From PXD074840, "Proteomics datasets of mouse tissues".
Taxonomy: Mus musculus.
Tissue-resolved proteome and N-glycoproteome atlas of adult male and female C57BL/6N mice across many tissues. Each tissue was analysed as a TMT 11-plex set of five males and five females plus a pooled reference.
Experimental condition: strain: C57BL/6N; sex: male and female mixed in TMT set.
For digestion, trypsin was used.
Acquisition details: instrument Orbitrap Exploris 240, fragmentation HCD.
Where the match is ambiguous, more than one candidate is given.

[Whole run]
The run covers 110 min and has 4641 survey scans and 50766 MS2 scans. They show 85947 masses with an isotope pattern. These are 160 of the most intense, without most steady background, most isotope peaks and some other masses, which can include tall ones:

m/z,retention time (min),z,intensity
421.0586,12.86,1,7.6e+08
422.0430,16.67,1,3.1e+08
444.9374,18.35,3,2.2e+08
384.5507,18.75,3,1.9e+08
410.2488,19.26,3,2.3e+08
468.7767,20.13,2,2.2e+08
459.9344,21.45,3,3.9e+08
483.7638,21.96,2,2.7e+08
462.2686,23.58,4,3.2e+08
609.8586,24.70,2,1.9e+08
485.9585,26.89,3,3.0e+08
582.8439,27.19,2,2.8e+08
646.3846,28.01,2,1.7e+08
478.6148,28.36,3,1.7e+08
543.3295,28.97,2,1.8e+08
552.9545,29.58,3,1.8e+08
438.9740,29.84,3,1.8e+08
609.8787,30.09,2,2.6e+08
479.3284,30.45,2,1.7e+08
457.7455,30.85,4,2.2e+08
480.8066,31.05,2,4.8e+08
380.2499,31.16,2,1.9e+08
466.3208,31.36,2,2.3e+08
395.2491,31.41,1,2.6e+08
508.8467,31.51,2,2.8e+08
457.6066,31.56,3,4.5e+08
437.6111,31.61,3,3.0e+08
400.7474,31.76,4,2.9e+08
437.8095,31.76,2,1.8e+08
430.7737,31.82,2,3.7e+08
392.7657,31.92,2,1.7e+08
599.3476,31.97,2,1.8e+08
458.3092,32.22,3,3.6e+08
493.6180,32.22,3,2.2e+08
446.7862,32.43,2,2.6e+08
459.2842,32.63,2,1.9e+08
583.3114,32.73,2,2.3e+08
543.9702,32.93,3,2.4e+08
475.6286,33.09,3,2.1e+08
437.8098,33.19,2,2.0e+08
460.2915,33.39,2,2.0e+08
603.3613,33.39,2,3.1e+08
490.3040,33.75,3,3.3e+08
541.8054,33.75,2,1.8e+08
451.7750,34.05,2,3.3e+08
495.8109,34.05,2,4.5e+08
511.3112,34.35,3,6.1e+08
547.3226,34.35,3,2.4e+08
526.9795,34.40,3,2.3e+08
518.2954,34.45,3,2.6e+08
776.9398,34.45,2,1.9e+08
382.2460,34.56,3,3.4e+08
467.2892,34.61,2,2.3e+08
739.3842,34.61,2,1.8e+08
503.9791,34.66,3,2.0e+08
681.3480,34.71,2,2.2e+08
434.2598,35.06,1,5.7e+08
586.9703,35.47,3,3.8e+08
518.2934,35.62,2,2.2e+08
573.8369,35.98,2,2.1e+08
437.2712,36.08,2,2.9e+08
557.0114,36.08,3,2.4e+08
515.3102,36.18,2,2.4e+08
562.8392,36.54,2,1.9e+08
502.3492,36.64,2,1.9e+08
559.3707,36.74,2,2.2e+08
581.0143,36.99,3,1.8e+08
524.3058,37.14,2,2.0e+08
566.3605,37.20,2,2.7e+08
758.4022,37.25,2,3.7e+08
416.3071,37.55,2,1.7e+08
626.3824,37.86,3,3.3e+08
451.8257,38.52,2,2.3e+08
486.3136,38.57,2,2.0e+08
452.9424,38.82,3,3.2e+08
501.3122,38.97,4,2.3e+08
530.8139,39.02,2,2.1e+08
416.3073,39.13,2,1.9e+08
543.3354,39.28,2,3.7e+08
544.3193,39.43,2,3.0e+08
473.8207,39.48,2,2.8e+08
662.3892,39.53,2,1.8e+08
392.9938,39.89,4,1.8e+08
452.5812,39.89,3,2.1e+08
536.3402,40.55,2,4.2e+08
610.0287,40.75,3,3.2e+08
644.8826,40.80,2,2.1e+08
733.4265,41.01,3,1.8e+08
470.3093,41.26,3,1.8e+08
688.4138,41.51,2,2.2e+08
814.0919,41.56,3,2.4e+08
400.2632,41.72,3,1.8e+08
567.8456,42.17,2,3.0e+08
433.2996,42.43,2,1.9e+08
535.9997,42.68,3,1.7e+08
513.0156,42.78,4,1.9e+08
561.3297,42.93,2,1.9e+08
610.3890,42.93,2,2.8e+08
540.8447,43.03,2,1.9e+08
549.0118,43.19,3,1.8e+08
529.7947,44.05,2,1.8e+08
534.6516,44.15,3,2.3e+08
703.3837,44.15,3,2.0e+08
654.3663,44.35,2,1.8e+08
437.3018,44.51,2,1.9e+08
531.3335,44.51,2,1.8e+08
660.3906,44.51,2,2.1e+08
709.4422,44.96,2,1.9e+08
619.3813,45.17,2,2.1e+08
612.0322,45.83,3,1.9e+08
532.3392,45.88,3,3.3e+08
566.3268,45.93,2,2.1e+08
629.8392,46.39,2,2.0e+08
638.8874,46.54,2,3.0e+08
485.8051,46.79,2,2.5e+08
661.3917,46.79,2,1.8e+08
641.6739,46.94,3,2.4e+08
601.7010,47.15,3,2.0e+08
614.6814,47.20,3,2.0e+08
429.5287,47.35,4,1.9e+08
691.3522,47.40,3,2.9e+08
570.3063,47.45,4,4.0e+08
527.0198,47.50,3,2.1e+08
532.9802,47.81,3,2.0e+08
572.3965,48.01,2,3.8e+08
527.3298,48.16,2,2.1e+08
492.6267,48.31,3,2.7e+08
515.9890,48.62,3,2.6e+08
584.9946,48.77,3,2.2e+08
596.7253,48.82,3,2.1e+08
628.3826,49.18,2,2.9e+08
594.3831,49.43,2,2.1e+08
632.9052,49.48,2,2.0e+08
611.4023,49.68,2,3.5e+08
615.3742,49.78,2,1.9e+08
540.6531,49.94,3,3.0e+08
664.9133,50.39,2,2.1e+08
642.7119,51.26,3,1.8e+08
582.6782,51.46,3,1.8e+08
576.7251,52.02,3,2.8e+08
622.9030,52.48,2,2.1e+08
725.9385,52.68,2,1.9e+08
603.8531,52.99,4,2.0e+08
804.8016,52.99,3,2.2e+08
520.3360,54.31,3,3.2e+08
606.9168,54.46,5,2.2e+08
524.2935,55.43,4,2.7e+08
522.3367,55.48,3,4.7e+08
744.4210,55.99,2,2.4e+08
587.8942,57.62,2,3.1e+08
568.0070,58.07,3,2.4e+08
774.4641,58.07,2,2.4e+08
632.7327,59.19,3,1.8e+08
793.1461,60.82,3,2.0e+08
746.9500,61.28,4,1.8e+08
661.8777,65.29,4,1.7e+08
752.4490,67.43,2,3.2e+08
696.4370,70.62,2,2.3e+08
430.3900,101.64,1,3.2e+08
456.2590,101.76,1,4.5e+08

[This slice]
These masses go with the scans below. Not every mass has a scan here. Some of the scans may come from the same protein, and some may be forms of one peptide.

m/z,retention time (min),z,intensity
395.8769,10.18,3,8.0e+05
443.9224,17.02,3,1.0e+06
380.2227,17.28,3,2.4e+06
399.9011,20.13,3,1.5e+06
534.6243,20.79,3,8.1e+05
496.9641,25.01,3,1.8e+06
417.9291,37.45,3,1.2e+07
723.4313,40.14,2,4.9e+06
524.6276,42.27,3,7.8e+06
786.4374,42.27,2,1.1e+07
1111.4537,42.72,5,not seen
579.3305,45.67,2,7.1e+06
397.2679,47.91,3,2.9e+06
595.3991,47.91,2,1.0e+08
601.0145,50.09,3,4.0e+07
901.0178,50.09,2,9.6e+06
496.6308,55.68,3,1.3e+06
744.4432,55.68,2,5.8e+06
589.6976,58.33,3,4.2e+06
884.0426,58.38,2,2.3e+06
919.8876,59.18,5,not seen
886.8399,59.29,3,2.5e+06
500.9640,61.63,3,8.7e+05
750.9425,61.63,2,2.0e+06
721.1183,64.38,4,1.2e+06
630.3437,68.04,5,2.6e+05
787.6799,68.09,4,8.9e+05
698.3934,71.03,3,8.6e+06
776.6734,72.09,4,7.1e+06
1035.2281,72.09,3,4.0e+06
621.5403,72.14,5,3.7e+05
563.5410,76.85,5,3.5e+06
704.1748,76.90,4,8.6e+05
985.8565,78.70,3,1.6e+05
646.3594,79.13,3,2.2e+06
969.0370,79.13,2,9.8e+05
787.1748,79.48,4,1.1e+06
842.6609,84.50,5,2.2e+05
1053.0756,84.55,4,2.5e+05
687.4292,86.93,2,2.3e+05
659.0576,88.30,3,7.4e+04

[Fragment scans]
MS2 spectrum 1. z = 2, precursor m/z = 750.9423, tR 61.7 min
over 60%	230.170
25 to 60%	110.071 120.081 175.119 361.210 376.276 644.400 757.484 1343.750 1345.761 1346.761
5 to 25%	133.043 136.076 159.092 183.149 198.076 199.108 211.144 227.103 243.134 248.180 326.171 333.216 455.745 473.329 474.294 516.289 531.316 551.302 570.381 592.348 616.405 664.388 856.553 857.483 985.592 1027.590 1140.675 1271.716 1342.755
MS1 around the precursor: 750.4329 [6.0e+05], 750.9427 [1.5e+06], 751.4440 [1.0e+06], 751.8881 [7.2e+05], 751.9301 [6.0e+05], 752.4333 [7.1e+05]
Interpreted peaks:
175.119,y1
516.289,y4
857.483,y7
1027.590,y9
1140.675,y10
361.210,b1
474.294,b2
531.316,b3
644.400,b4
757.484,b5
856.553,b6
985.592,b7
333.216,a1
616.405,a4
230.170,intact tag
Plausible peptides: {"(+229.16)-MLGILVENQVR": "99%"}
Protein: D-glutamate cyclase, mitochondrial (Dglucy, Q8BH86)

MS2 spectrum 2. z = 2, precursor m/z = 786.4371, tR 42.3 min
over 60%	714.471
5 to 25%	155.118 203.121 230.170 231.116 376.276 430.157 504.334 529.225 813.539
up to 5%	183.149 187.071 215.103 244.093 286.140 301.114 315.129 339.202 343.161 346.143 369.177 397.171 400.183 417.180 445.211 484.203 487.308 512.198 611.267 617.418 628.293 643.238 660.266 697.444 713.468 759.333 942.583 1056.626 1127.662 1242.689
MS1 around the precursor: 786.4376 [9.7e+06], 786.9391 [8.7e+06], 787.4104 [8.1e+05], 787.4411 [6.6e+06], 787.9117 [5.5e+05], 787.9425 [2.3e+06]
Interpreted peaks:
376.276,y1
504.334,y2
617.418,y3
714.471,y4
813.539,y5
942.583,y6
1056.626,y7
1127.662,y8
1242.689,y9
231.116,b2
445.211,b4
759.333,b7
487.308,y2-NH3
697.444,y4-NH3
203.121,a2
187.071,internal-DA
215.103,internal-VD
244.093,internal-NE
286.140,internal-VDA
301.114,internal-DAN
315.129,internal-ANE
339.202,internal-PIQ
343.161,internal-NEV
346.143,internal-MVD
400.183,internal-VDAN
417.180,internal-MVDA
430.157,internal-DANE
230.170,intact tag
Plausible peptides: {"VMVDANEVPIQK(+229.16)": "99%"}
Protein: Glycine amidinotransferase, mitochondrial (Gatm, Q9D964)

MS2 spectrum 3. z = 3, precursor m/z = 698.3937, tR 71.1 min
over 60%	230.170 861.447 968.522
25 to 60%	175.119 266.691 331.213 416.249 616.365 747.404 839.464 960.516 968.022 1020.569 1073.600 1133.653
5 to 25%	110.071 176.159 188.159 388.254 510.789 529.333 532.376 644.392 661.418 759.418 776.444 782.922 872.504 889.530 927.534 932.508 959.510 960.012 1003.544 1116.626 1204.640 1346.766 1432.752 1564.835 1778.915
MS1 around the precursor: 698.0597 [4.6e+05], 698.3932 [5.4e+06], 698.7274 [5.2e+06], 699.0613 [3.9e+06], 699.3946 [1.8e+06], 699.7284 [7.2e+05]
Interpreted peaks:
175.119,y1
532.376,y2
266.691,y2 2+
661.418,y3
331.213,y3 2+
776.444,y4
889.530,y5
1020.569,y6
510.789,y6 2+
1133.653,y7
1346.766,y9
1564.835,y11
782.922,y11 2+
839.464,y12 2+
416.249,b1
529.333,b2
616.365,b3
747.404,b4
861.447,b5
960.516,b6
1073.600,b7
1204.640,b8
1432.752,b10
644.392,y3-NH3
759.418,y4-NH3
872.504,y5-NH3
1003.544,y6-NH3
1116.626,y7-NH3
388.254,a1
230.170,intact tag
Plausible peptides: {"(+229.16)-WLSMNVLMLDEK(+229.16)R": "99%"}
Protein: Glycine amidinotransferase, mitochondrial (Gatm, Q9D964)

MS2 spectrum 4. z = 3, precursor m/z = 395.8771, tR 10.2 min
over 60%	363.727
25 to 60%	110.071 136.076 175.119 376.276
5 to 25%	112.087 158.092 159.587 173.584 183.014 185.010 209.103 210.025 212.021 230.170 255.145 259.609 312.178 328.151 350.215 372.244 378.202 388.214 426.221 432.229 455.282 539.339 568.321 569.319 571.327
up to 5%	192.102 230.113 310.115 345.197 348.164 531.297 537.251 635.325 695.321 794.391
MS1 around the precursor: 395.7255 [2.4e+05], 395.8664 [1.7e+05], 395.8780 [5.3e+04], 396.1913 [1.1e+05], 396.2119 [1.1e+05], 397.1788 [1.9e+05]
Interpreted peaks:
175.119,y1
426.221,y3
345.197,b1
432.229,b2
531.297,b3
158.092,y1-NH3
537.251,y4-NH3
110.071,immonium H
112.087,immonium R-NH3
230.170,intact tag
Plausible peptides: {"(+229.16)-DSVTQHNR": "95%"}
Protein: Unconventional myosin-VIIb (Myo7b, Q99MZ6)

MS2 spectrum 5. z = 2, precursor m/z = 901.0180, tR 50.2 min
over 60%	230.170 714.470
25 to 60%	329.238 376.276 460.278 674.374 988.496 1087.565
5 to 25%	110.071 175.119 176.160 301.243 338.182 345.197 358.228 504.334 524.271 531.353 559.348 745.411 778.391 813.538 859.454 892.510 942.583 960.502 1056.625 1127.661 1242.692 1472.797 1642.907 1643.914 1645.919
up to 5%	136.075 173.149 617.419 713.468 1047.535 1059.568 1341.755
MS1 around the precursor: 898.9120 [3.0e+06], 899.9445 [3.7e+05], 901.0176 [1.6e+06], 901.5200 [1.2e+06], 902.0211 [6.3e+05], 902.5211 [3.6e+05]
Relative to scan 2, this peptide measures about 229.16 Da heavier. The peaks in common include scan 2's y2, y3, y4, y5, y6, y7, y8 and y9. Shifted by that mass: scan 2's b2 to 460.278, b4 to 674.374, b7 to 988.496.
Interpreted peaks:
376.276,y1
504.334,y2
617.419,y3
714.470,y4
813.538,y5
942.583,y6
1056.625,y7
1127.661,y8
1242.692,y9
1341.755,y10
1472.797,y11
329.238,b1
460.278,b2
559.348,b3
674.374,b4
745.411,b5
859.454,b6
988.496,b7
1087.565,b8
301.243,a1
531.353,a3
960.502,a7
1059.568,a8
892.510,p-NH3 2+
230.170,intact tag
Plausible peptides: {"(+229.16)-VMVDANEVPIQK(+229.16)": "99%"}
Protein: Glycine amidinotransferase, mitochondrial (Gatm, Q9D964)

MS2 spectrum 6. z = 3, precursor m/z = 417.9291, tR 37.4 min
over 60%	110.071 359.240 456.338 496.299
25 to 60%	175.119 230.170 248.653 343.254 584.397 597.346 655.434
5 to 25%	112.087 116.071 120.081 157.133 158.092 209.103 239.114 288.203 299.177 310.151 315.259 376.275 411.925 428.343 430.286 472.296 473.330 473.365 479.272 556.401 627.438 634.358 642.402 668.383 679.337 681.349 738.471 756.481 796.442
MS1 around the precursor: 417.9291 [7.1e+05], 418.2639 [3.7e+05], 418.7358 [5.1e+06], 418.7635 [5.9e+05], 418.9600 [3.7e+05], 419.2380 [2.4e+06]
Interpreted peaks:
175.119,y1
288.203,y2
359.240,y3
496.299,y4
248.653,y4 2+
597.346,y5
299.177,y5 2+
668.383,y6
796.442,y7
343.254,b1
456.338,b2
584.397,b3
655.434,b4
756.481,b5
158.092,y1-NH3
479.272,y4-NH3
738.471,b5-H2O
315.259,a1
428.343,a2
556.401,a3
627.438,a4
411.925,p-H2O 3+
209.103,internal-HA
239.114,internal-TH
310.151,internal-ATH
110.071,immonium H
112.087,immonium R-NH3
230.170,intact tag
Plausible peptides: {"(+229.16)-LLQATHAIR": "99%"}
Protein: D-glutamate cyclase, mitochondrial (Dglucy, Q8BH86)

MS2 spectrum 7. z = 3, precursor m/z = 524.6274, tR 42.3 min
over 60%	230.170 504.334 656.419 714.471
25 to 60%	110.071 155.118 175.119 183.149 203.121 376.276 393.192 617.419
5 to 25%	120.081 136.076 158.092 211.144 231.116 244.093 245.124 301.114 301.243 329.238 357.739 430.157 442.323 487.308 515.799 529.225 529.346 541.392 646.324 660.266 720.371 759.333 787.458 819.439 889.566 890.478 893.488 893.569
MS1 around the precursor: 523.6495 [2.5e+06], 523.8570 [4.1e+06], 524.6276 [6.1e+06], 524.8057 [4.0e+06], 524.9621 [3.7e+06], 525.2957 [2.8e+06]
The same neutral mass as scan 2, in a different charge state and at about the same time. The peaks in common include that scan's b2, b7, y1, y2, y3 and y4.
Interpreted peaks:
376.276,y1
504.334,y2
617.419,y3
714.471,y4
357.739,y4 2+
231.116,b2
759.333,b7
487.308,y2-NH3
203.121,a2
301.114,internal-DAN
430.157,internal-DANE
230.170,intact tag
Plausible peptides: {"VMVDANEVPIQK(+229.16)": "99%"}
Protein: Glycine amidinotransferase, mitochondrial (Gatm, Q9D964)

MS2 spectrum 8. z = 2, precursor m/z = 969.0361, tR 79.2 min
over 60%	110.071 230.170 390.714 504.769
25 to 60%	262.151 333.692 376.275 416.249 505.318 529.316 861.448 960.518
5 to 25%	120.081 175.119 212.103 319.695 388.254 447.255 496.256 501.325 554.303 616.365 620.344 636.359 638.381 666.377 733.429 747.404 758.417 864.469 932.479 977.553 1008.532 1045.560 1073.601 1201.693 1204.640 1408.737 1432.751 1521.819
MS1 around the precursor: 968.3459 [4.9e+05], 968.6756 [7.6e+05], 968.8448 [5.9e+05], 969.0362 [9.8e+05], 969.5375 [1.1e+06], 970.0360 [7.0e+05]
Relative to scan 3, the neutral mass is about 156.10 Da lighter. Shared peaks include scan 3's b1, b3, b4, b5, b6, b7, b8 and b10. Shifted by that mass: that scan's y2 to 376.275 (y1 here), y3 to 505.318 (y2 here), y4 to 620.344 (y3 here), y5 to 733.429 (y4 here), y6 to 864.469 (y5 here).
Interpreted peaks:
376.275,y1
505.318,y2
620.344,y3
733.429,y4
864.469,y5
977.553,y6
1408.737,y10
1521.819,y11
416.249,b1
616.365,b3
747.404,b4
861.448,b5
960.518,b6
1073.601,b7
1204.640,b8
1432.751,b10
388.254,a1
230.170,intact tag
Plausible peptides: {"(+229.16)-WLSMNVLMLDEK(+229.16)": "99%"}
Protein: Glycine amidinotransferase, mitochondrial (Gatm, Q9D964)

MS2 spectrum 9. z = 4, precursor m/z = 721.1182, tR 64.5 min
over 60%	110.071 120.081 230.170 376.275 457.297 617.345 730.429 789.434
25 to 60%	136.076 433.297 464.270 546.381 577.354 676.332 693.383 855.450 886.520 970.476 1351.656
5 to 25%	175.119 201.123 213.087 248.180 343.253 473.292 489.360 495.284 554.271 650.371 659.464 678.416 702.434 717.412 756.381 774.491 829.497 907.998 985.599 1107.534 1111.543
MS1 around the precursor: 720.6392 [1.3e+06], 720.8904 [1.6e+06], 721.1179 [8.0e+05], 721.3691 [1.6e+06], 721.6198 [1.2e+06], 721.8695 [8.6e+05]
Interpreted peaks:
175.119,y1
756.381,y6
855.450,y7
970.476,y8
1107.534,y9
554.271,y9 2+
1351.656,y11
676.332,y11 2+
473.292,b3
617.345,b5
730.429,b6
829.497,b7
886.520,b8
702.434,a6
110.071,immonium H
120.081,immonium F
230.170,intact tag
Plausible peptides: {"(+229.16)-SGVSGIVGMEVDGLPFHDVHAEMIR": "90%"}
Protein: D-glutamate cyclase, mitochondrial (Dglucy, Q8BH86)

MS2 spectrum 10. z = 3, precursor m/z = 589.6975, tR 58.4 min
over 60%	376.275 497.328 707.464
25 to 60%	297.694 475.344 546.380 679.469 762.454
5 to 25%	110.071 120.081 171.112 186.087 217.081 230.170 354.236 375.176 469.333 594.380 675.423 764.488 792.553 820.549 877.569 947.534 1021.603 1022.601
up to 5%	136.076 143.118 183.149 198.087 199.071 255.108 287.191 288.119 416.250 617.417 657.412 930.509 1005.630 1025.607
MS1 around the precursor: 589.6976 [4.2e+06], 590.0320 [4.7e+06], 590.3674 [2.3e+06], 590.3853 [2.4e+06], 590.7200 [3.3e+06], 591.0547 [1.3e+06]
Interpreted peaks:
376.275,y1
475.344,y2
546.380,y3
675.423,y4
762.454,y5
947.534,y7
287.191,b1
497.328,b3
594.380,b4
707.464,b5
820.549,b6
877.569,b7
1005.630,b8
657.412,y4-H2O
930.509,y7-NH3
469.333,a3
679.469,a5
792.553,a6
143.118,internal-LG-CO
171.112,internal-LG
186.087,internal-GQ
199.071,internal-SE-H2O
217.081,internal-SE
288.119,internal-SEA
230.170,intact tag
Plausible peptides: {"(+229.16)-GPLPLLGQSEAVK(+229.16)": "99%"}
Protein: D-glutamate cyclase, mitochondrial (Dglucy, Q8BH86)

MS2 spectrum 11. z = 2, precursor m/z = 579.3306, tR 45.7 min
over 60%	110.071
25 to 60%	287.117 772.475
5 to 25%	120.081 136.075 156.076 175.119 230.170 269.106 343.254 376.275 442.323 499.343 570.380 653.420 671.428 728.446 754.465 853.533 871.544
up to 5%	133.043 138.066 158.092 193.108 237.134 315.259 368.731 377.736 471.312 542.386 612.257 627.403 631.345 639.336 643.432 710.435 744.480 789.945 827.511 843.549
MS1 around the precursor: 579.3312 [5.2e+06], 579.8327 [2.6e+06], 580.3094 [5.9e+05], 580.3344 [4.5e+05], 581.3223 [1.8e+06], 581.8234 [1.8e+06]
Interpreted peaks:
287.117,y2
343.254,b1
442.323,b2
499.343,b3
570.380,b4
671.428,b5
772.475,b6
871.544,b7
269.106,y2-H2O
653.420,b5-H2O
754.465,b6-H2O
853.533,b7-H2O
315.259,a1
542.386,a4
643.432,a5
744.480,a6
843.549,a7
237.134,internal-VH
110.071,immonium H
230.170,intact tag
Plausible peptides: {"(+229.16)-LVGATTVHM": "99%"}
Protein: D-glutamate cyclase, mitochondrial (Dglucy, Q8BH86)

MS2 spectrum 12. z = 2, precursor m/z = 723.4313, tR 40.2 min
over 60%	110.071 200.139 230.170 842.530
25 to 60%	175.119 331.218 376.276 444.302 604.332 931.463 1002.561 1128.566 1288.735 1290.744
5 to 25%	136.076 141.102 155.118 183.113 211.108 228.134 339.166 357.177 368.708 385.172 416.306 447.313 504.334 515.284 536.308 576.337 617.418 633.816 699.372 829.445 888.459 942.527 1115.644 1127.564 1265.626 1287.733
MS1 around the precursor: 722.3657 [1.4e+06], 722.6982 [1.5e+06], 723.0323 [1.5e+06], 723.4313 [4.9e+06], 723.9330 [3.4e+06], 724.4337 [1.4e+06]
Interpreted peaks:
376.276,y1
504.334,y2
617.418,y3
842.530,y5
1002.561,y6
1115.644,y7
331.218,b1
444.302,b2
604.332,b3
829.445,b5
942.527,b6
416.306,a2
576.337,a3
230.170,intact tag
Plausible peptides: {"(+229.16)-TIC(+57.02)PQLQK(+229.16)": "99%"}
Protein: D-glutamate cyclase, mitochondrial (Dglucy, Q8BH86)

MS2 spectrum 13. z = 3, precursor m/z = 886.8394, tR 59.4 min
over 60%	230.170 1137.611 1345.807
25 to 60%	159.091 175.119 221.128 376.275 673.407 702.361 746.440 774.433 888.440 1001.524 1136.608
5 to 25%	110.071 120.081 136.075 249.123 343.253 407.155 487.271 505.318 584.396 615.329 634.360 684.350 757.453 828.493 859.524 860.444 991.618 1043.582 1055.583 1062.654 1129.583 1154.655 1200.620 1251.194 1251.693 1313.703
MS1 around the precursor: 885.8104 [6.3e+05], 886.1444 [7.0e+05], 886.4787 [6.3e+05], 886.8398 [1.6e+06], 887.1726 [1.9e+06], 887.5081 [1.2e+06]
Interpreted peaks:
376.275,y1
505.318,y2
634.360,y3
991.618,y4
1062.654,y5
1345.807,y8
673.407,y8 2+
487.271,b3
615.329,b4
702.361,b5
888.440,b6
1001.524,b7
1129.583,b8
1200.620,b9
1313.703,b10
684.350,b5-H2O
860.444,a6
159.091,immonium W
230.170,intact tag
Plausible peptides: {"(+229.16)-AGEQSWIQALPSVAK(+229.16)EEK(+229.16)": "99%"}
Protein: D-glutamate cyclase, mitochondrial (Dglucy, Q8BH86)

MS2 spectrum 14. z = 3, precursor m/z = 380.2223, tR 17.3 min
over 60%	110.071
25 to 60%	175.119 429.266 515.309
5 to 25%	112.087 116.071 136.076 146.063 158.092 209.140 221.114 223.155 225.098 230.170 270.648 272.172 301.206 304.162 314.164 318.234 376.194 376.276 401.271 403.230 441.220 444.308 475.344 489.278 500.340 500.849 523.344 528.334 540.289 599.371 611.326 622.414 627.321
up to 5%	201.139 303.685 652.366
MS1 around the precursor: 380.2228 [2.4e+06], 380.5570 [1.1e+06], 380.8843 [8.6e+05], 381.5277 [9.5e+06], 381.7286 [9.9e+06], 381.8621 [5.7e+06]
Interpreted peaks:
175.119,y1
304.162,y2
441.220,y3
221.114,y3 2+
540.289,y4
270.648,y4 2+
611.326,y5
301.206,b1
429.266,b2
528.334,b3
599.371,b4
158.092,y1-NH3
401.271,a2
500.340,a3
110.071,immonium H
112.087,immonium R-NH3
230.170,intact tag
Plausible peptides: {"(+229.16)-AQVAVHER": "99%"}
Protein: Unconventional myosin-VIIb (Myo7b, Q99MZ6)

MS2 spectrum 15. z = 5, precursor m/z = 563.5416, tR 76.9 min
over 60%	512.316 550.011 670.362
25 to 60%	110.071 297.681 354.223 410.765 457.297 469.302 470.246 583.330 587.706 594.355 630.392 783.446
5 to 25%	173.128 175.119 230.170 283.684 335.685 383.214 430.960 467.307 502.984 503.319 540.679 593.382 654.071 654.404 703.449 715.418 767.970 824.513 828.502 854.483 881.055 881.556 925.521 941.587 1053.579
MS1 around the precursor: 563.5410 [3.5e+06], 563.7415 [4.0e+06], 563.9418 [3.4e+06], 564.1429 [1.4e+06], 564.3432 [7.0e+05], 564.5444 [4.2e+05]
Interpreted peaks:
175.119,y1
383.214,y3
470.246,y4
583.330,y5
670.362,y6
335.685,y6 2+
783.446,y7
854.483,y8
925.521,y9
1053.579,y10
457.297,b3
594.355,b4
297.681,b4 2+
354.223,b5 2+
410.765,b6 2+
467.307,b7 2+
430.960,b8 3+
703.449,b9 2+
469.302,b9 3+
767.970,b10 2+
512.316,b10 3+
824.513,b11 2+
550.011,b11 3+
881.055,b12 2+
587.706,b12 3+
630.392,b13 3+
654.071,b14 3+
715.418,internal-LK(+229.16)DE
110.071,immonium H
230.170,intact tag
654.404,b14 3+ isotope
881.556,b12 2+ isotope
Plausible peptides: {"(+229.16)-GIGHLLLK(+229.16)DELLQAALSLSHAR": "99%"}
Protein: D-glutamate cyclase, mitochondrial (Dglucy, Q8BH86)

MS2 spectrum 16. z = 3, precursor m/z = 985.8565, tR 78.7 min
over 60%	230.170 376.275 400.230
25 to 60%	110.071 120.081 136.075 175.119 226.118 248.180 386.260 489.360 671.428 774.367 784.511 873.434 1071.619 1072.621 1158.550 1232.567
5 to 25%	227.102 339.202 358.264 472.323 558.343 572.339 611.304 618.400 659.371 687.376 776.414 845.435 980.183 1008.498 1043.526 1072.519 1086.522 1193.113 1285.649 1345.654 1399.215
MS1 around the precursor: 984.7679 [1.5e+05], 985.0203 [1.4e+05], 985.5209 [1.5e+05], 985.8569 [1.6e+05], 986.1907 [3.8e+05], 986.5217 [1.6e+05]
Interpreted peaks:
175.119,y1
472.323,y4
1285.649,y19 2+
386.260,b2
572.339,b3
659.371,b4
845.435,b6
1008.498,b7
358.264,a2
980.183,p-NH3 3+
120.081,immonium F
136.075,immonium Y
230.170,intact tag
Plausible peptides: {"(+229.16)-GVWSGEYNFEK(+229.16)EEELVELLAR": "90%"}
Protein: Unconventional myosin-VIIb (Myo7b, Q99MZ6)
Likely co-fragmented peptide: (+229.16)-QLSLISGC(+57.02)GNLAEAVEGAVHIQEC(+57.02)VPENLELK(+229.16) [z=4] - y1 376.275, y2 489.360, b3 558.343, y3 618.400, b4 671.428, b5 784.511, y7 1071.619

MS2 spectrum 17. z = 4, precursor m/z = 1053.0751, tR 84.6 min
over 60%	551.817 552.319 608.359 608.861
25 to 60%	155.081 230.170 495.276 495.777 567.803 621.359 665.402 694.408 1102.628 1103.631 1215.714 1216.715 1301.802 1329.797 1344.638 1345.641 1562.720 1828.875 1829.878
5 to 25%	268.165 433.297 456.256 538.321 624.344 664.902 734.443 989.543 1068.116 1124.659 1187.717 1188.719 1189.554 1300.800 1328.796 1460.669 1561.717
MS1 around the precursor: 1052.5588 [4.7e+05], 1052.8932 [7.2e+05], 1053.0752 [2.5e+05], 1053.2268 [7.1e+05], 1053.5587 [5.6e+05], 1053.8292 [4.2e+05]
Interpreted peaks:
433.297,y2
621.359,y4
734.443,y5
694.408,b4
567.803,b8 2+
624.344,b9 2+
1068.116,b15 2+
1124.659,b16 2+
268.165,internal-IPG
230.170,intact tag
Plausible peptides: {"(+229.16)-HLVDPIDDIFLAAQK(+229.16)IPGISSTGVGDGGNELGMGK(+229.16)": "60%"}
Protein: D-glutamate cyclase, mitochondrial (Dglucy, Q8BH86), if the peptide is right

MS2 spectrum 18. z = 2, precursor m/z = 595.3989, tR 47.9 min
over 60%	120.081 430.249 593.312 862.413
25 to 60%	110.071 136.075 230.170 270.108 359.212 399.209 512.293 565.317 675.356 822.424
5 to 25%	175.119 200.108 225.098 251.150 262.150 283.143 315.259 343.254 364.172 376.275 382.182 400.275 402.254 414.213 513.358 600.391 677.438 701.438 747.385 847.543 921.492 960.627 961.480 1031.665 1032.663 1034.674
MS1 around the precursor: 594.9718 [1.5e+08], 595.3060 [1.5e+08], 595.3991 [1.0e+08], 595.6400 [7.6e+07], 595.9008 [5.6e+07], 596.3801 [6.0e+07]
Interpreted peaks:
376.275,y1
677.438,y4
847.543,y6
343.254,b1
400.275,b2
513.358,b3
600.391,b4
701.438,b5
315.259,a1
230.170,intact tag
Plausible peptides: {"(+229.16)-LGISTIK(+229.16)": "90%"}
Protein: Glycine amidinotransferase, mitochondrial (Gatm, Q9D964)

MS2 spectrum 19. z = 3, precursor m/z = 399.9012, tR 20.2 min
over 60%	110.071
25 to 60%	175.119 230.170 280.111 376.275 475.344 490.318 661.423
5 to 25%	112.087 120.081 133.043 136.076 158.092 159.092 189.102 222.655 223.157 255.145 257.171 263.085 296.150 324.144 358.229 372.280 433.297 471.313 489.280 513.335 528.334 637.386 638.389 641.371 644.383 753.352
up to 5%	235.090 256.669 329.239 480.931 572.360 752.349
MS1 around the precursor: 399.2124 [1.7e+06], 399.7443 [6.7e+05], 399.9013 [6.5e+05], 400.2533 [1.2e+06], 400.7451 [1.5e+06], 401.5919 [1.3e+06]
Interpreted peaks:
175.119,y1
489.280,y4
358.229,b1
471.313,b2
572.360,b3
158.092,y1-NH3
110.071,immonium H
112.087,immonium R-NH3
230.170,intact tag
Plausible peptides: {"(+229.16)-QLTHNSIR": "98%"}
Protein: Unconventional myosin-VIIb (Myo7b, Q99MZ6)

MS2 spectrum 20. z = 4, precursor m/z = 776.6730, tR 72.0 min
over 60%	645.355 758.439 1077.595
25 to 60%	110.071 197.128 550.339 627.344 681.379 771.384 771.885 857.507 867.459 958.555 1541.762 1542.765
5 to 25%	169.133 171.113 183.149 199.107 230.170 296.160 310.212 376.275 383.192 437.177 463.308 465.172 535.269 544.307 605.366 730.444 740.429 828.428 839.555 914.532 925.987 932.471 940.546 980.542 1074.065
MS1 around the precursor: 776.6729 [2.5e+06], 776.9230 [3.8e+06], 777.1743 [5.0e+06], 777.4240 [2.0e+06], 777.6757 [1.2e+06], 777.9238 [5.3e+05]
Interpreted peaks:
376.275,y1
463.308,y2
550.339,y3
681.379,y4
867.459,y5
980.542,y6
1077.595,y7
1541.762,y11
771.384,y11 2+
925.987,y14 2+
544.307,b3
645.355,b4
758.439,b5
857.507,b6
958.555,b7
627.344,b4-H2O
740.429,b5-H2O
940.546,b7-H2O
730.444,a5
169.133,internal-PV-CO
171.113,internal-TP-CO
197.128,internal-PV
199.107,internal-TP
296.160,internal-TPP
310.212,internal-PVI
465.172,internal-PDDH
605.366,internal-PPTPVI
110.071,immonium H
230.170,intact tag
771.885,y11 2+ isotope
1542.765,y11 isotope
Plausible peptides: {"(+229.16)-AGWTIVTPPTPVIPDDHPLWMSSK(+229.16)": "99%"}
Protein: Glycine amidinotransferase, mitochondrial (Gatm, Q9D964)

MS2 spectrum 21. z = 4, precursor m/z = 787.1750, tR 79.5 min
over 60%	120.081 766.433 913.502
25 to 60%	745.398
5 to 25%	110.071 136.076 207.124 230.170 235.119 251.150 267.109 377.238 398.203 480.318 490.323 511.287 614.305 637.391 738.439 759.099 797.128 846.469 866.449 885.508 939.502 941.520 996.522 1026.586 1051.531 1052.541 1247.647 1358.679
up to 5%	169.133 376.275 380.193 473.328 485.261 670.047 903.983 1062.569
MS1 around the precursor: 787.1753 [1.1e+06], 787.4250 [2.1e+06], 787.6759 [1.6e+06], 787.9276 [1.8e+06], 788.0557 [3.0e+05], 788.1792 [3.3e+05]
Interpreted peaks:
398.203,y3
511.287,y4
745.398,y6
941.520,y8
846.469,y12 2+
903.983,y13 2+
939.502,y14 2+
996.522,y15 2+
377.238,b1
490.323,b2
637.391,b3
766.433,b4
913.502,b5
1026.586,b6
380.193,y3-H2O
738.439,a4
885.508,a5
207.124,internal-PH-CO
235.119,internal-PH
251.150,internal-HL
267.109,internal-HE
485.261,internal-PHLH
614.305,internal-PHLHE
110.071,immonium H
120.081,immonium F
136.076,immonium Y
230.170,intact tag
Plausible peptides: {"(+229.16)-FIFEFIQNADTYK(+229.16)EPVPHLHEL": "99%"}
Protein: N-fatty-acyl-amino acid synthase/hydrolase PM20D1 (Pm20d1, Q8C165)

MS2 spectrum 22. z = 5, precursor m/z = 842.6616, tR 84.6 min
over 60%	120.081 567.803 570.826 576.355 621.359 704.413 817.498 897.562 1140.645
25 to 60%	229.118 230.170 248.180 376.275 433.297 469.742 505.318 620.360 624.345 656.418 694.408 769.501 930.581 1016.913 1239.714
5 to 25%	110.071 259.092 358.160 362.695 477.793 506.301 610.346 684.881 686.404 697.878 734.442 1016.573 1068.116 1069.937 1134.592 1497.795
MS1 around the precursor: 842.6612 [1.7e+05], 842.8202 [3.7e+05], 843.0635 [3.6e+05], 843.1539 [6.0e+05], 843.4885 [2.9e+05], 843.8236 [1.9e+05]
Interpreted peaks:
376.275,y1
433.297,y2
621.359,y4
734.442,y5
694.408,b4
1134.592,b8
567.803,b8 2+
624.345,b9 2+
697.878,b10 2+
1068.116,b15 2+
110.071,immonium H
120.081,immonium F
230.170,intact tag
Plausible peptides: {"(+229.16)-HLVDPIDDIFLAAQK(+229.16)IPGISSTGVGDGGNELGMGK(+229.16)": "90%"}
Protein: D-glutamate cyclase, mitochondrial (Dglucy, Q8BH86)

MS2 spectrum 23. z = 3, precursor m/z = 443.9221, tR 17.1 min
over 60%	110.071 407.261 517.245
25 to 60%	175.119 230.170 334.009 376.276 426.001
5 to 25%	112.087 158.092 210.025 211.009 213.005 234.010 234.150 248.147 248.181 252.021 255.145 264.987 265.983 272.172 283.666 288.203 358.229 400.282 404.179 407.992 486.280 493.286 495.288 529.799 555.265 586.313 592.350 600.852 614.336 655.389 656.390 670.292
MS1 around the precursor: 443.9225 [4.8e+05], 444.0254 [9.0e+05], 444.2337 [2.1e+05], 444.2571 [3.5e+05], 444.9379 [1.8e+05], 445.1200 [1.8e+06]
Interpreted peaks:
175.119,y1
272.172,y2
407.261,y5 2+
493.286,y7 2+
517.245,b3
486.280,b5 2+
529.799,b6 2+
158.092,y1-NH3
255.145,y2-NH3
112.087,immonium R-NH3
230.170,intact tag
Plausible peptides: {"(+229.16)-DGDPK(+229.16)SPR": "99%"}
Protein: D-glutamate cyclase, mitochondrial (Dglucy, Q8BH86)

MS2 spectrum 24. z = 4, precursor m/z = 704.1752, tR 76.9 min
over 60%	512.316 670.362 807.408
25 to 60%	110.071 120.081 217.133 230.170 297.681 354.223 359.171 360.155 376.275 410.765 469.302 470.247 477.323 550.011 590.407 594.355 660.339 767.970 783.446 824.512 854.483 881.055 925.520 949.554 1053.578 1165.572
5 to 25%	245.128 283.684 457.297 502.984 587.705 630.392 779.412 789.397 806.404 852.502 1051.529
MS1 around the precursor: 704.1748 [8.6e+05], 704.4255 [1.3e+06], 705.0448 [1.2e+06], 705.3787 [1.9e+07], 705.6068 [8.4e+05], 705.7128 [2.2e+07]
The same neutral mass as scan 15, in a different charge state and at about the same time. The peaks in common include that scan's b12 3+, b13 3+, y4, y6, y7, y8, y9 and y10.
Interpreted peaks:
470.247,y4
670.362,y6
783.446,y7
854.483,y8
925.520,y9
1053.578,y10
457.297,b3
594.355,b4
297.681,b4 2+
354.223,b5 2+
410.765,b6 2+
469.302,b9 3+
767.970,b10 2+
512.316,b10 3+
824.512,b11 2+
550.011,b11 3+
881.055,b12 2+
587.705,b12 3+
630.392,b13 3+
110.071,immonium H
230.170,intact tag
Plausible peptides: {"(+229.16)-GIGHLLLK(+229.16)DELLQAALSLSHAR": "99%"}
Protein: D-glutamate cyclase, mitochondrial (Dglucy, Q8BH86)

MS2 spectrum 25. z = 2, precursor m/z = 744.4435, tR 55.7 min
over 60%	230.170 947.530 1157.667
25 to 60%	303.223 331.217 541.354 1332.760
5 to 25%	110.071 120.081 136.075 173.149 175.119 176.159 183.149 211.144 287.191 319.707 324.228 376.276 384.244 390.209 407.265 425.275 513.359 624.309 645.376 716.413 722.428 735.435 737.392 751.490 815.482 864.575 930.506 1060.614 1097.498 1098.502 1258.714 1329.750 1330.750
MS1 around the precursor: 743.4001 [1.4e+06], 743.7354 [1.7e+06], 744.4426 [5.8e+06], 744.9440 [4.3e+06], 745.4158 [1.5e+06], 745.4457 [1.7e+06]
Interpreted peaks:
175.119,y1
624.309,y5
737.392,y6
947.530,y8
1060.614,y9
1157.667,y10
331.217,b1
541.354,b3
751.490,b5
864.575,b6
930.506,y8-NH3
303.223,a1
513.359,a3
735.435,p-H2O 2+
183.149,internal-PI-CO
211.144,internal-PI
324.228,internal-IPI
425.275,internal-PILT
136.075,immonium Y
230.170,intact tag
Plausible peptides: {"(+229.16)-TPIPILTYQGR": "99%"}
Protein: D-glutamate cyclase, mitochondrial (Dglucy, Q8BH86)

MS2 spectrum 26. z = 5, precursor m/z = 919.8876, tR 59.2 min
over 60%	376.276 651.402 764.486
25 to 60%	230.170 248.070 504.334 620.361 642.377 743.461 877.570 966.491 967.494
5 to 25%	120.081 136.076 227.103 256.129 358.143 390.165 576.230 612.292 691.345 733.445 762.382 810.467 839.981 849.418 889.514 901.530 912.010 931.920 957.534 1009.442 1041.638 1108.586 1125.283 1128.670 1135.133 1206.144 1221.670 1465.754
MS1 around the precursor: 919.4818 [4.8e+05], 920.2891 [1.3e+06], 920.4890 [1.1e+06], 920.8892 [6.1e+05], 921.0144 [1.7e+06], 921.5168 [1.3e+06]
Interpreted peaks:
376.276,y1
504.334,y2
743.461,y5
901.530,y7
691.345,b5
762.382,b6
849.418,b7
1009.442,b8
256.129,internal-SAP
358.143,internal-PEM
136.076,immonium Y
230.170,intact tag
Plausible peptides: {"(+229.16)-DTASSASC(+57.02)LTPEMVPEVHAISK(+229.16)DPLHYSIVSAPAAQK(+229.16)": "60%"}
Protein: D-glutamate cyclase, mitochondrial (Dglucy, Q8BH86), if the peptide is right

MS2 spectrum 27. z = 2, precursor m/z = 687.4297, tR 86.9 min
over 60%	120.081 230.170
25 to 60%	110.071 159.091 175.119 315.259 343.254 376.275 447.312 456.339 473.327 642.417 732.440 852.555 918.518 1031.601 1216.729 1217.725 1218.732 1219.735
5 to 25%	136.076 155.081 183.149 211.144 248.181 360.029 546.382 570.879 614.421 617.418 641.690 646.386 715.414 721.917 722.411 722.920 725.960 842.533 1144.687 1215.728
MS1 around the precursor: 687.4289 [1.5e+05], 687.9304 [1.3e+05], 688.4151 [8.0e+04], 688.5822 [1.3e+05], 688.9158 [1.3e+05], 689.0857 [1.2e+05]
Interpreted peaks:
175.119,y1
732.440,y6
918.518,y7
1031.601,y8
343.254,b1
456.339,b2
642.417,b3
852.555,b5
715.414,y6-NH3
315.259,a1
614.421,a3
183.149,internal-PL-CO
211.144,internal-PL
120.081,immonium F
159.091,immonium W
230.170,intact tag
Plausible peptides: {"(+229.16)-LLWPLLFSR": "99%"}
Protein: Unconventional myosin-VIIb (Myo7b, Q99MZ6)

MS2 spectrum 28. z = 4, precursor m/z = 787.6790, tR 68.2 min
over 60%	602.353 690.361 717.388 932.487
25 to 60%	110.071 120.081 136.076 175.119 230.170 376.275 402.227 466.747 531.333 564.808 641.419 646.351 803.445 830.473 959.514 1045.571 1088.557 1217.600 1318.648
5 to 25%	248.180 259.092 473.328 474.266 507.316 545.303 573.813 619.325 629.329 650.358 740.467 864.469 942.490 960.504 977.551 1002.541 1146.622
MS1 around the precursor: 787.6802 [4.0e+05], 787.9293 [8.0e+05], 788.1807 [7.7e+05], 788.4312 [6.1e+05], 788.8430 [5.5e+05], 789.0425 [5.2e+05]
Interpreted peaks:
376.275,y1
473.328,y2
740.467,y11 2+
1002.541,y15 2+
531.333,b3
960.504,b7
942.490,b7-H2O
120.081,immonium F
230.170,intact tag
Plausible peptides: {"(+229.16)-TTVPC(+57.02)ATIAGFC(+57.02)C(+57.02)PLVVTMRPIPK(+229.16)": "90%"}
Protein: D-glutamate cyclase, mitochondrial (Dglucy, Q8BH86)
Likely co-fragmented peptide: (+229.16)-GSASSALELTEEELATAEAVR [z=3] - y1 175.119, y4 474.266, y5 545.303, b5 619.325, y6 646.351, b6 690.361, y7 717.388, b7 803.445, y8 830.473, b8 932.487, y9 959.514, b9 1045.571, y10 1088.557, b10 1146.622, y11 1217.600, y12 1318.648

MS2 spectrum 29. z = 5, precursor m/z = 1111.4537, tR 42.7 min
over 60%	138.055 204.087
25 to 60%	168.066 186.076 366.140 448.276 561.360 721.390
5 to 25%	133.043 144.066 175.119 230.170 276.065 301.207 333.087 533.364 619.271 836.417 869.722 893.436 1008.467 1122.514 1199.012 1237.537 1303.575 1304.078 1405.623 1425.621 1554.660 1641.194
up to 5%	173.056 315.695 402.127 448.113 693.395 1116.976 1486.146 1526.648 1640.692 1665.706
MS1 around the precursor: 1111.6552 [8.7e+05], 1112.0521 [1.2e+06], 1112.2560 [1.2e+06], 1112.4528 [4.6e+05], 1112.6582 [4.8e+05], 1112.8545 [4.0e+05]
Interpreted peaks: -
Plausible peptides: none found

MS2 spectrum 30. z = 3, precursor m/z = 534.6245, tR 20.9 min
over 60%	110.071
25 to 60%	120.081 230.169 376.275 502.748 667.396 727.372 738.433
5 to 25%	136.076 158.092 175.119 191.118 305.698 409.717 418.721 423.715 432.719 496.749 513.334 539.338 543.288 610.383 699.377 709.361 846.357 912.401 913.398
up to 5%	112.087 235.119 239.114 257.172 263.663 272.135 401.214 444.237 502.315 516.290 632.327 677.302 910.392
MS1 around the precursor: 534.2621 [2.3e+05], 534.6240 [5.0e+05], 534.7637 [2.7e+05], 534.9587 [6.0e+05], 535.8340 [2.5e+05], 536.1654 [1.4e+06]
Interpreted peaks:
376.275,y1
539.338,y2
667.396,y4
738.433,y5
272.135,b2
543.288,b5
727.372,b7
432.719,b8 2+
496.749,b10 2+
709.361,b7-H2O
423.715,b8-H2O 2+
699.377,a7
110.071,immonium H
112.087,immonium R-NH3
136.076,immonium Y
230.169,intact tag
Plausible peptides: {"RDLTGPSHAGAYK(+229.16)": "99%"}
Protein: D-glutamate cyclase, mitochondrial (Dglucy, Q8BH86)

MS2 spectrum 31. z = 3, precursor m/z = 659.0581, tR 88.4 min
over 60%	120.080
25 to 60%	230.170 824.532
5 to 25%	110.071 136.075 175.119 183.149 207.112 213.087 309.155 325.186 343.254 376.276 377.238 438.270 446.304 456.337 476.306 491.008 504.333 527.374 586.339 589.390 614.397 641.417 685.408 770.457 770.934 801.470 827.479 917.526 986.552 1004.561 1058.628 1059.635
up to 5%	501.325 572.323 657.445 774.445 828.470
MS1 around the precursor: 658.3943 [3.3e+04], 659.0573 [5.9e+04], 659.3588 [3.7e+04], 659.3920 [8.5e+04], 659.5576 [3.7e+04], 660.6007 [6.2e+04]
Interpreted peaks:
175.119,y1
614.397,y5
824.532,y7
1058.628,y9
343.254,b1
456.337,b2
527.374,b3
641.417,b4
770.457,b5
917.526,b6
1004.561,b7
986.552,b7-H2O
325.186,internal-PIN
438.270,internal-PINI
120.080,immonium F
230.170,intact tag
1059.635,y9 isotope
Plausible peptides: {"(+229.16)-LLANEFSFPINIVLR": "99%"}
Protein: N-fatty-acyl-amino acid synthase/hydrolase PM20D1 (Pm20d1, Q8C165)

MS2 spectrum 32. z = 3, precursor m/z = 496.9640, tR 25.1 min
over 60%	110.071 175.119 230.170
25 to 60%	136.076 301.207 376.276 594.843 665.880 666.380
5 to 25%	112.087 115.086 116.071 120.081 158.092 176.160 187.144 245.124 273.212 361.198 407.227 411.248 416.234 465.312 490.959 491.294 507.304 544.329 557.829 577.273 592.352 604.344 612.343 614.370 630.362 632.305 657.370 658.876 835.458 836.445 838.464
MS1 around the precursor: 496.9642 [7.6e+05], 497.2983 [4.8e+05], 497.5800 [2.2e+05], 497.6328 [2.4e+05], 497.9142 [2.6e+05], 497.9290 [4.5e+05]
Interpreted peaks:
175.119,y1
594.843,y8 2+
301.207,b1
507.304,b5 2+
557.829,b6 2+
614.370,b7 2+
158.092,y1-NH3
245.124,y2-NH3
273.212,a1
490.959,p-H2O 3+
112.087,immonium R-NH3
230.170,intact tag
491.294,p-H2O 3+ isotope
Plausible peptides: {"(+229.16)-APEK(+229.16)ETISR": "99%"}
Protein: Unconventional myosin-VIIb (Myo7b, Q99MZ6)

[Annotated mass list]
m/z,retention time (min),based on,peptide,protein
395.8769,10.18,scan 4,(+229.16)-DSVTQHNR,Myo7b
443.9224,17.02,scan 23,(+229.16)-DGDPK(+229.16)SPR,Dglucy
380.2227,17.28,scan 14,(+229.16)-AQVAVHER,Myo7b
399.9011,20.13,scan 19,(+229.16)-QLTHNSIR,Myo7b
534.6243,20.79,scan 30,RDLTGPSHAGAYK(+229.16),Dglucy
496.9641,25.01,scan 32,(+229.16)-APEK(+229.16)ETISR,Myo7b
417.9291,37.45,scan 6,(+229.16)-LLQATHAIR,Dglucy
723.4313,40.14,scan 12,(+229.16)-TIC(+57.02)PQLQK(+229.16),Dglucy
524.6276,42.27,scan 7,VMVDANEVPIQK(+229.16),Gatm
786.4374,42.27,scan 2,VMVDANEVPIQK(+229.16),Gatm
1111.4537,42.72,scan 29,unknown,-
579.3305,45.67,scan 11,(+229.16)-LVGATTVHM,Dglucy
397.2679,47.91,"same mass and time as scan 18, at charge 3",(+229.16)-LGISTIK(+229.16),Gatm
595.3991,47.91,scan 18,(+229.16)-LGISTIK(+229.16),Gatm
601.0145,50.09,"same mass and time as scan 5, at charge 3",(+229.16)-VMVDANEVPIQK(+229.16),Gatm
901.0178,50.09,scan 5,(+229.16)-VMVDANEVPIQK(+229.16),Gatm
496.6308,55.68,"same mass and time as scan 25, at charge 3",(+229.16)-TPIPILTYQGR,Dglucy
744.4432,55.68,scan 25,(+229.16)-TPIPILTYQGR,Dglucy
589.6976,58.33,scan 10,(+229.16)-GPLPLLGQSEAVK(+229.16),Dglucy
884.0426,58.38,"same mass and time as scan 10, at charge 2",(+229.16)-GPLPLLGQSEAVK(+229.16),Dglucy
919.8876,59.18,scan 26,(+229.16)-DTASSASC(+57.02)LTPEMVPEVHAISK(+229.16)DPLHYSIVSAPAAQK(+229.16) (uncertain),"Dglucy, if the peptide is right"
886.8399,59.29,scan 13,(+229.16)-AGEQSWIQALPSVAK(+229.16)EEK(+229.16),Dglucy
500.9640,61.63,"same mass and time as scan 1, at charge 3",(+229.16)-MLGILVENQVR,Dglucy
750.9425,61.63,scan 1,(+229.16)-MLGILVENQVR,Dglucy
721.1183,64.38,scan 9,(+229.16)-SGVSGIVGMEVDGLPFHDVHAEMIR,Dglucy
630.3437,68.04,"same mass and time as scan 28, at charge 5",(+229.16)-TTVPC(+57.02)ATIAGFC(+57.02)C(+57.02)PLVVTMRPIPK(+229.16),Dglucy
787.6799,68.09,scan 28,(+229.16)-TTVPC(+57.02)ATIAGFC(+57.02)C(+57.02)PLVVTMRPIPK(+229.16),Dglucy
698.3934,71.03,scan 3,(+229.16)-WLSMNVLMLDEK(+229.16)R,Gatm
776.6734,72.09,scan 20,(+229.16)-AGWTIVTPPTPVIPDDHPLWMSSK(+229.16),Gatm
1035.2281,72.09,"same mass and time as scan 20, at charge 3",(+229.16)-AGWTIVTPPTPVIPDDHPLWMSSK(+229.16),Gatm
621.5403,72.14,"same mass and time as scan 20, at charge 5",(+229.16)-AGWTIVTPPTPVIPDDHPLWMSSK(+229.16),Gatm
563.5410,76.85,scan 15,(+229.16)-GIGHLLLK(+229.16)DELLQAALSLSHAR,Dglucy
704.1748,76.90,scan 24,(+229.16)-GIGHLLLK(+229.16)DELLQAALSLSHAR,Dglucy
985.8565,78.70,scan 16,(+229.16)-GVWSGEYNFEK(+229.16)EEELVELLAR,Myo7b
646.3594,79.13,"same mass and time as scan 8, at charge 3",(+229.16)-WLSMNVLMLDEK(+229.16),Gatm
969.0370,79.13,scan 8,(+229.16)-WLSMNVLMLDEK(+229.16),Gatm
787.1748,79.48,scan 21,(+229.16)-FIFEFIQNADTYK(+229.16)EPVPHLHEL,Pm20d1
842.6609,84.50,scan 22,(+229.16)-HLVDPIDDIFLAAQK(+229.16)IPGISSTGVGDGGNELGMGK(+229.16),Dglucy
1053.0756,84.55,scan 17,(+229.16)-HLVDPIDDIFLAAQK(+229.16)IPGISSTGVGDGGNELGMGK(+229.16) (uncertain),"Dglucy, if the peptide is right"
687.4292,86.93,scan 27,(+229.16)-LLWPLLFSR,Myo7b
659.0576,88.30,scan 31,(+229.16)-LLANEFSFPINIVLR,Pm20d1

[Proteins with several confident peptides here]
- Scans 1, 6, 9, 10, 11, 12, 13, 15, 22, 23, 24, 25, 28 and 30: 13 peptides of D-glutamate cyclase, mitochondrial (Dglucy, Q8BH86). These scans cover residues 59-71, 84-91, 137-173, 179-187, 311-332, 399-409, 421-428, 456-490, 554-607 and 609-617 of its 617 residues. Scans 17 and 26 may belong here too.
- Scans 2, 3, 5, 7, 8, 18 and 20: 5 peptides of Glycine amidinotransferase, mitochondrial (Gatm, Q9D964). These scans cover residues 333-381 and 386-392 of its 423 residues.
- Scans 4, 14, 16, 19, 27 and 32: 6 peptides of Unconventional myosin-VIIb (Myo7b, Q99MZ6). These scans cover residues 893-900, 1051-1058, 1310-1330, 1399-1407, 1618-1626 and 1714-1721 of its 2113 residues.
- Scans 21 and 31: 2 peptides of N-fatty-acyl-amino acid synthase/hydrolase PM20D1 (Pm20d1, Q8C165). These scans cover residues 298-312 and 482-503 of its 503 residues.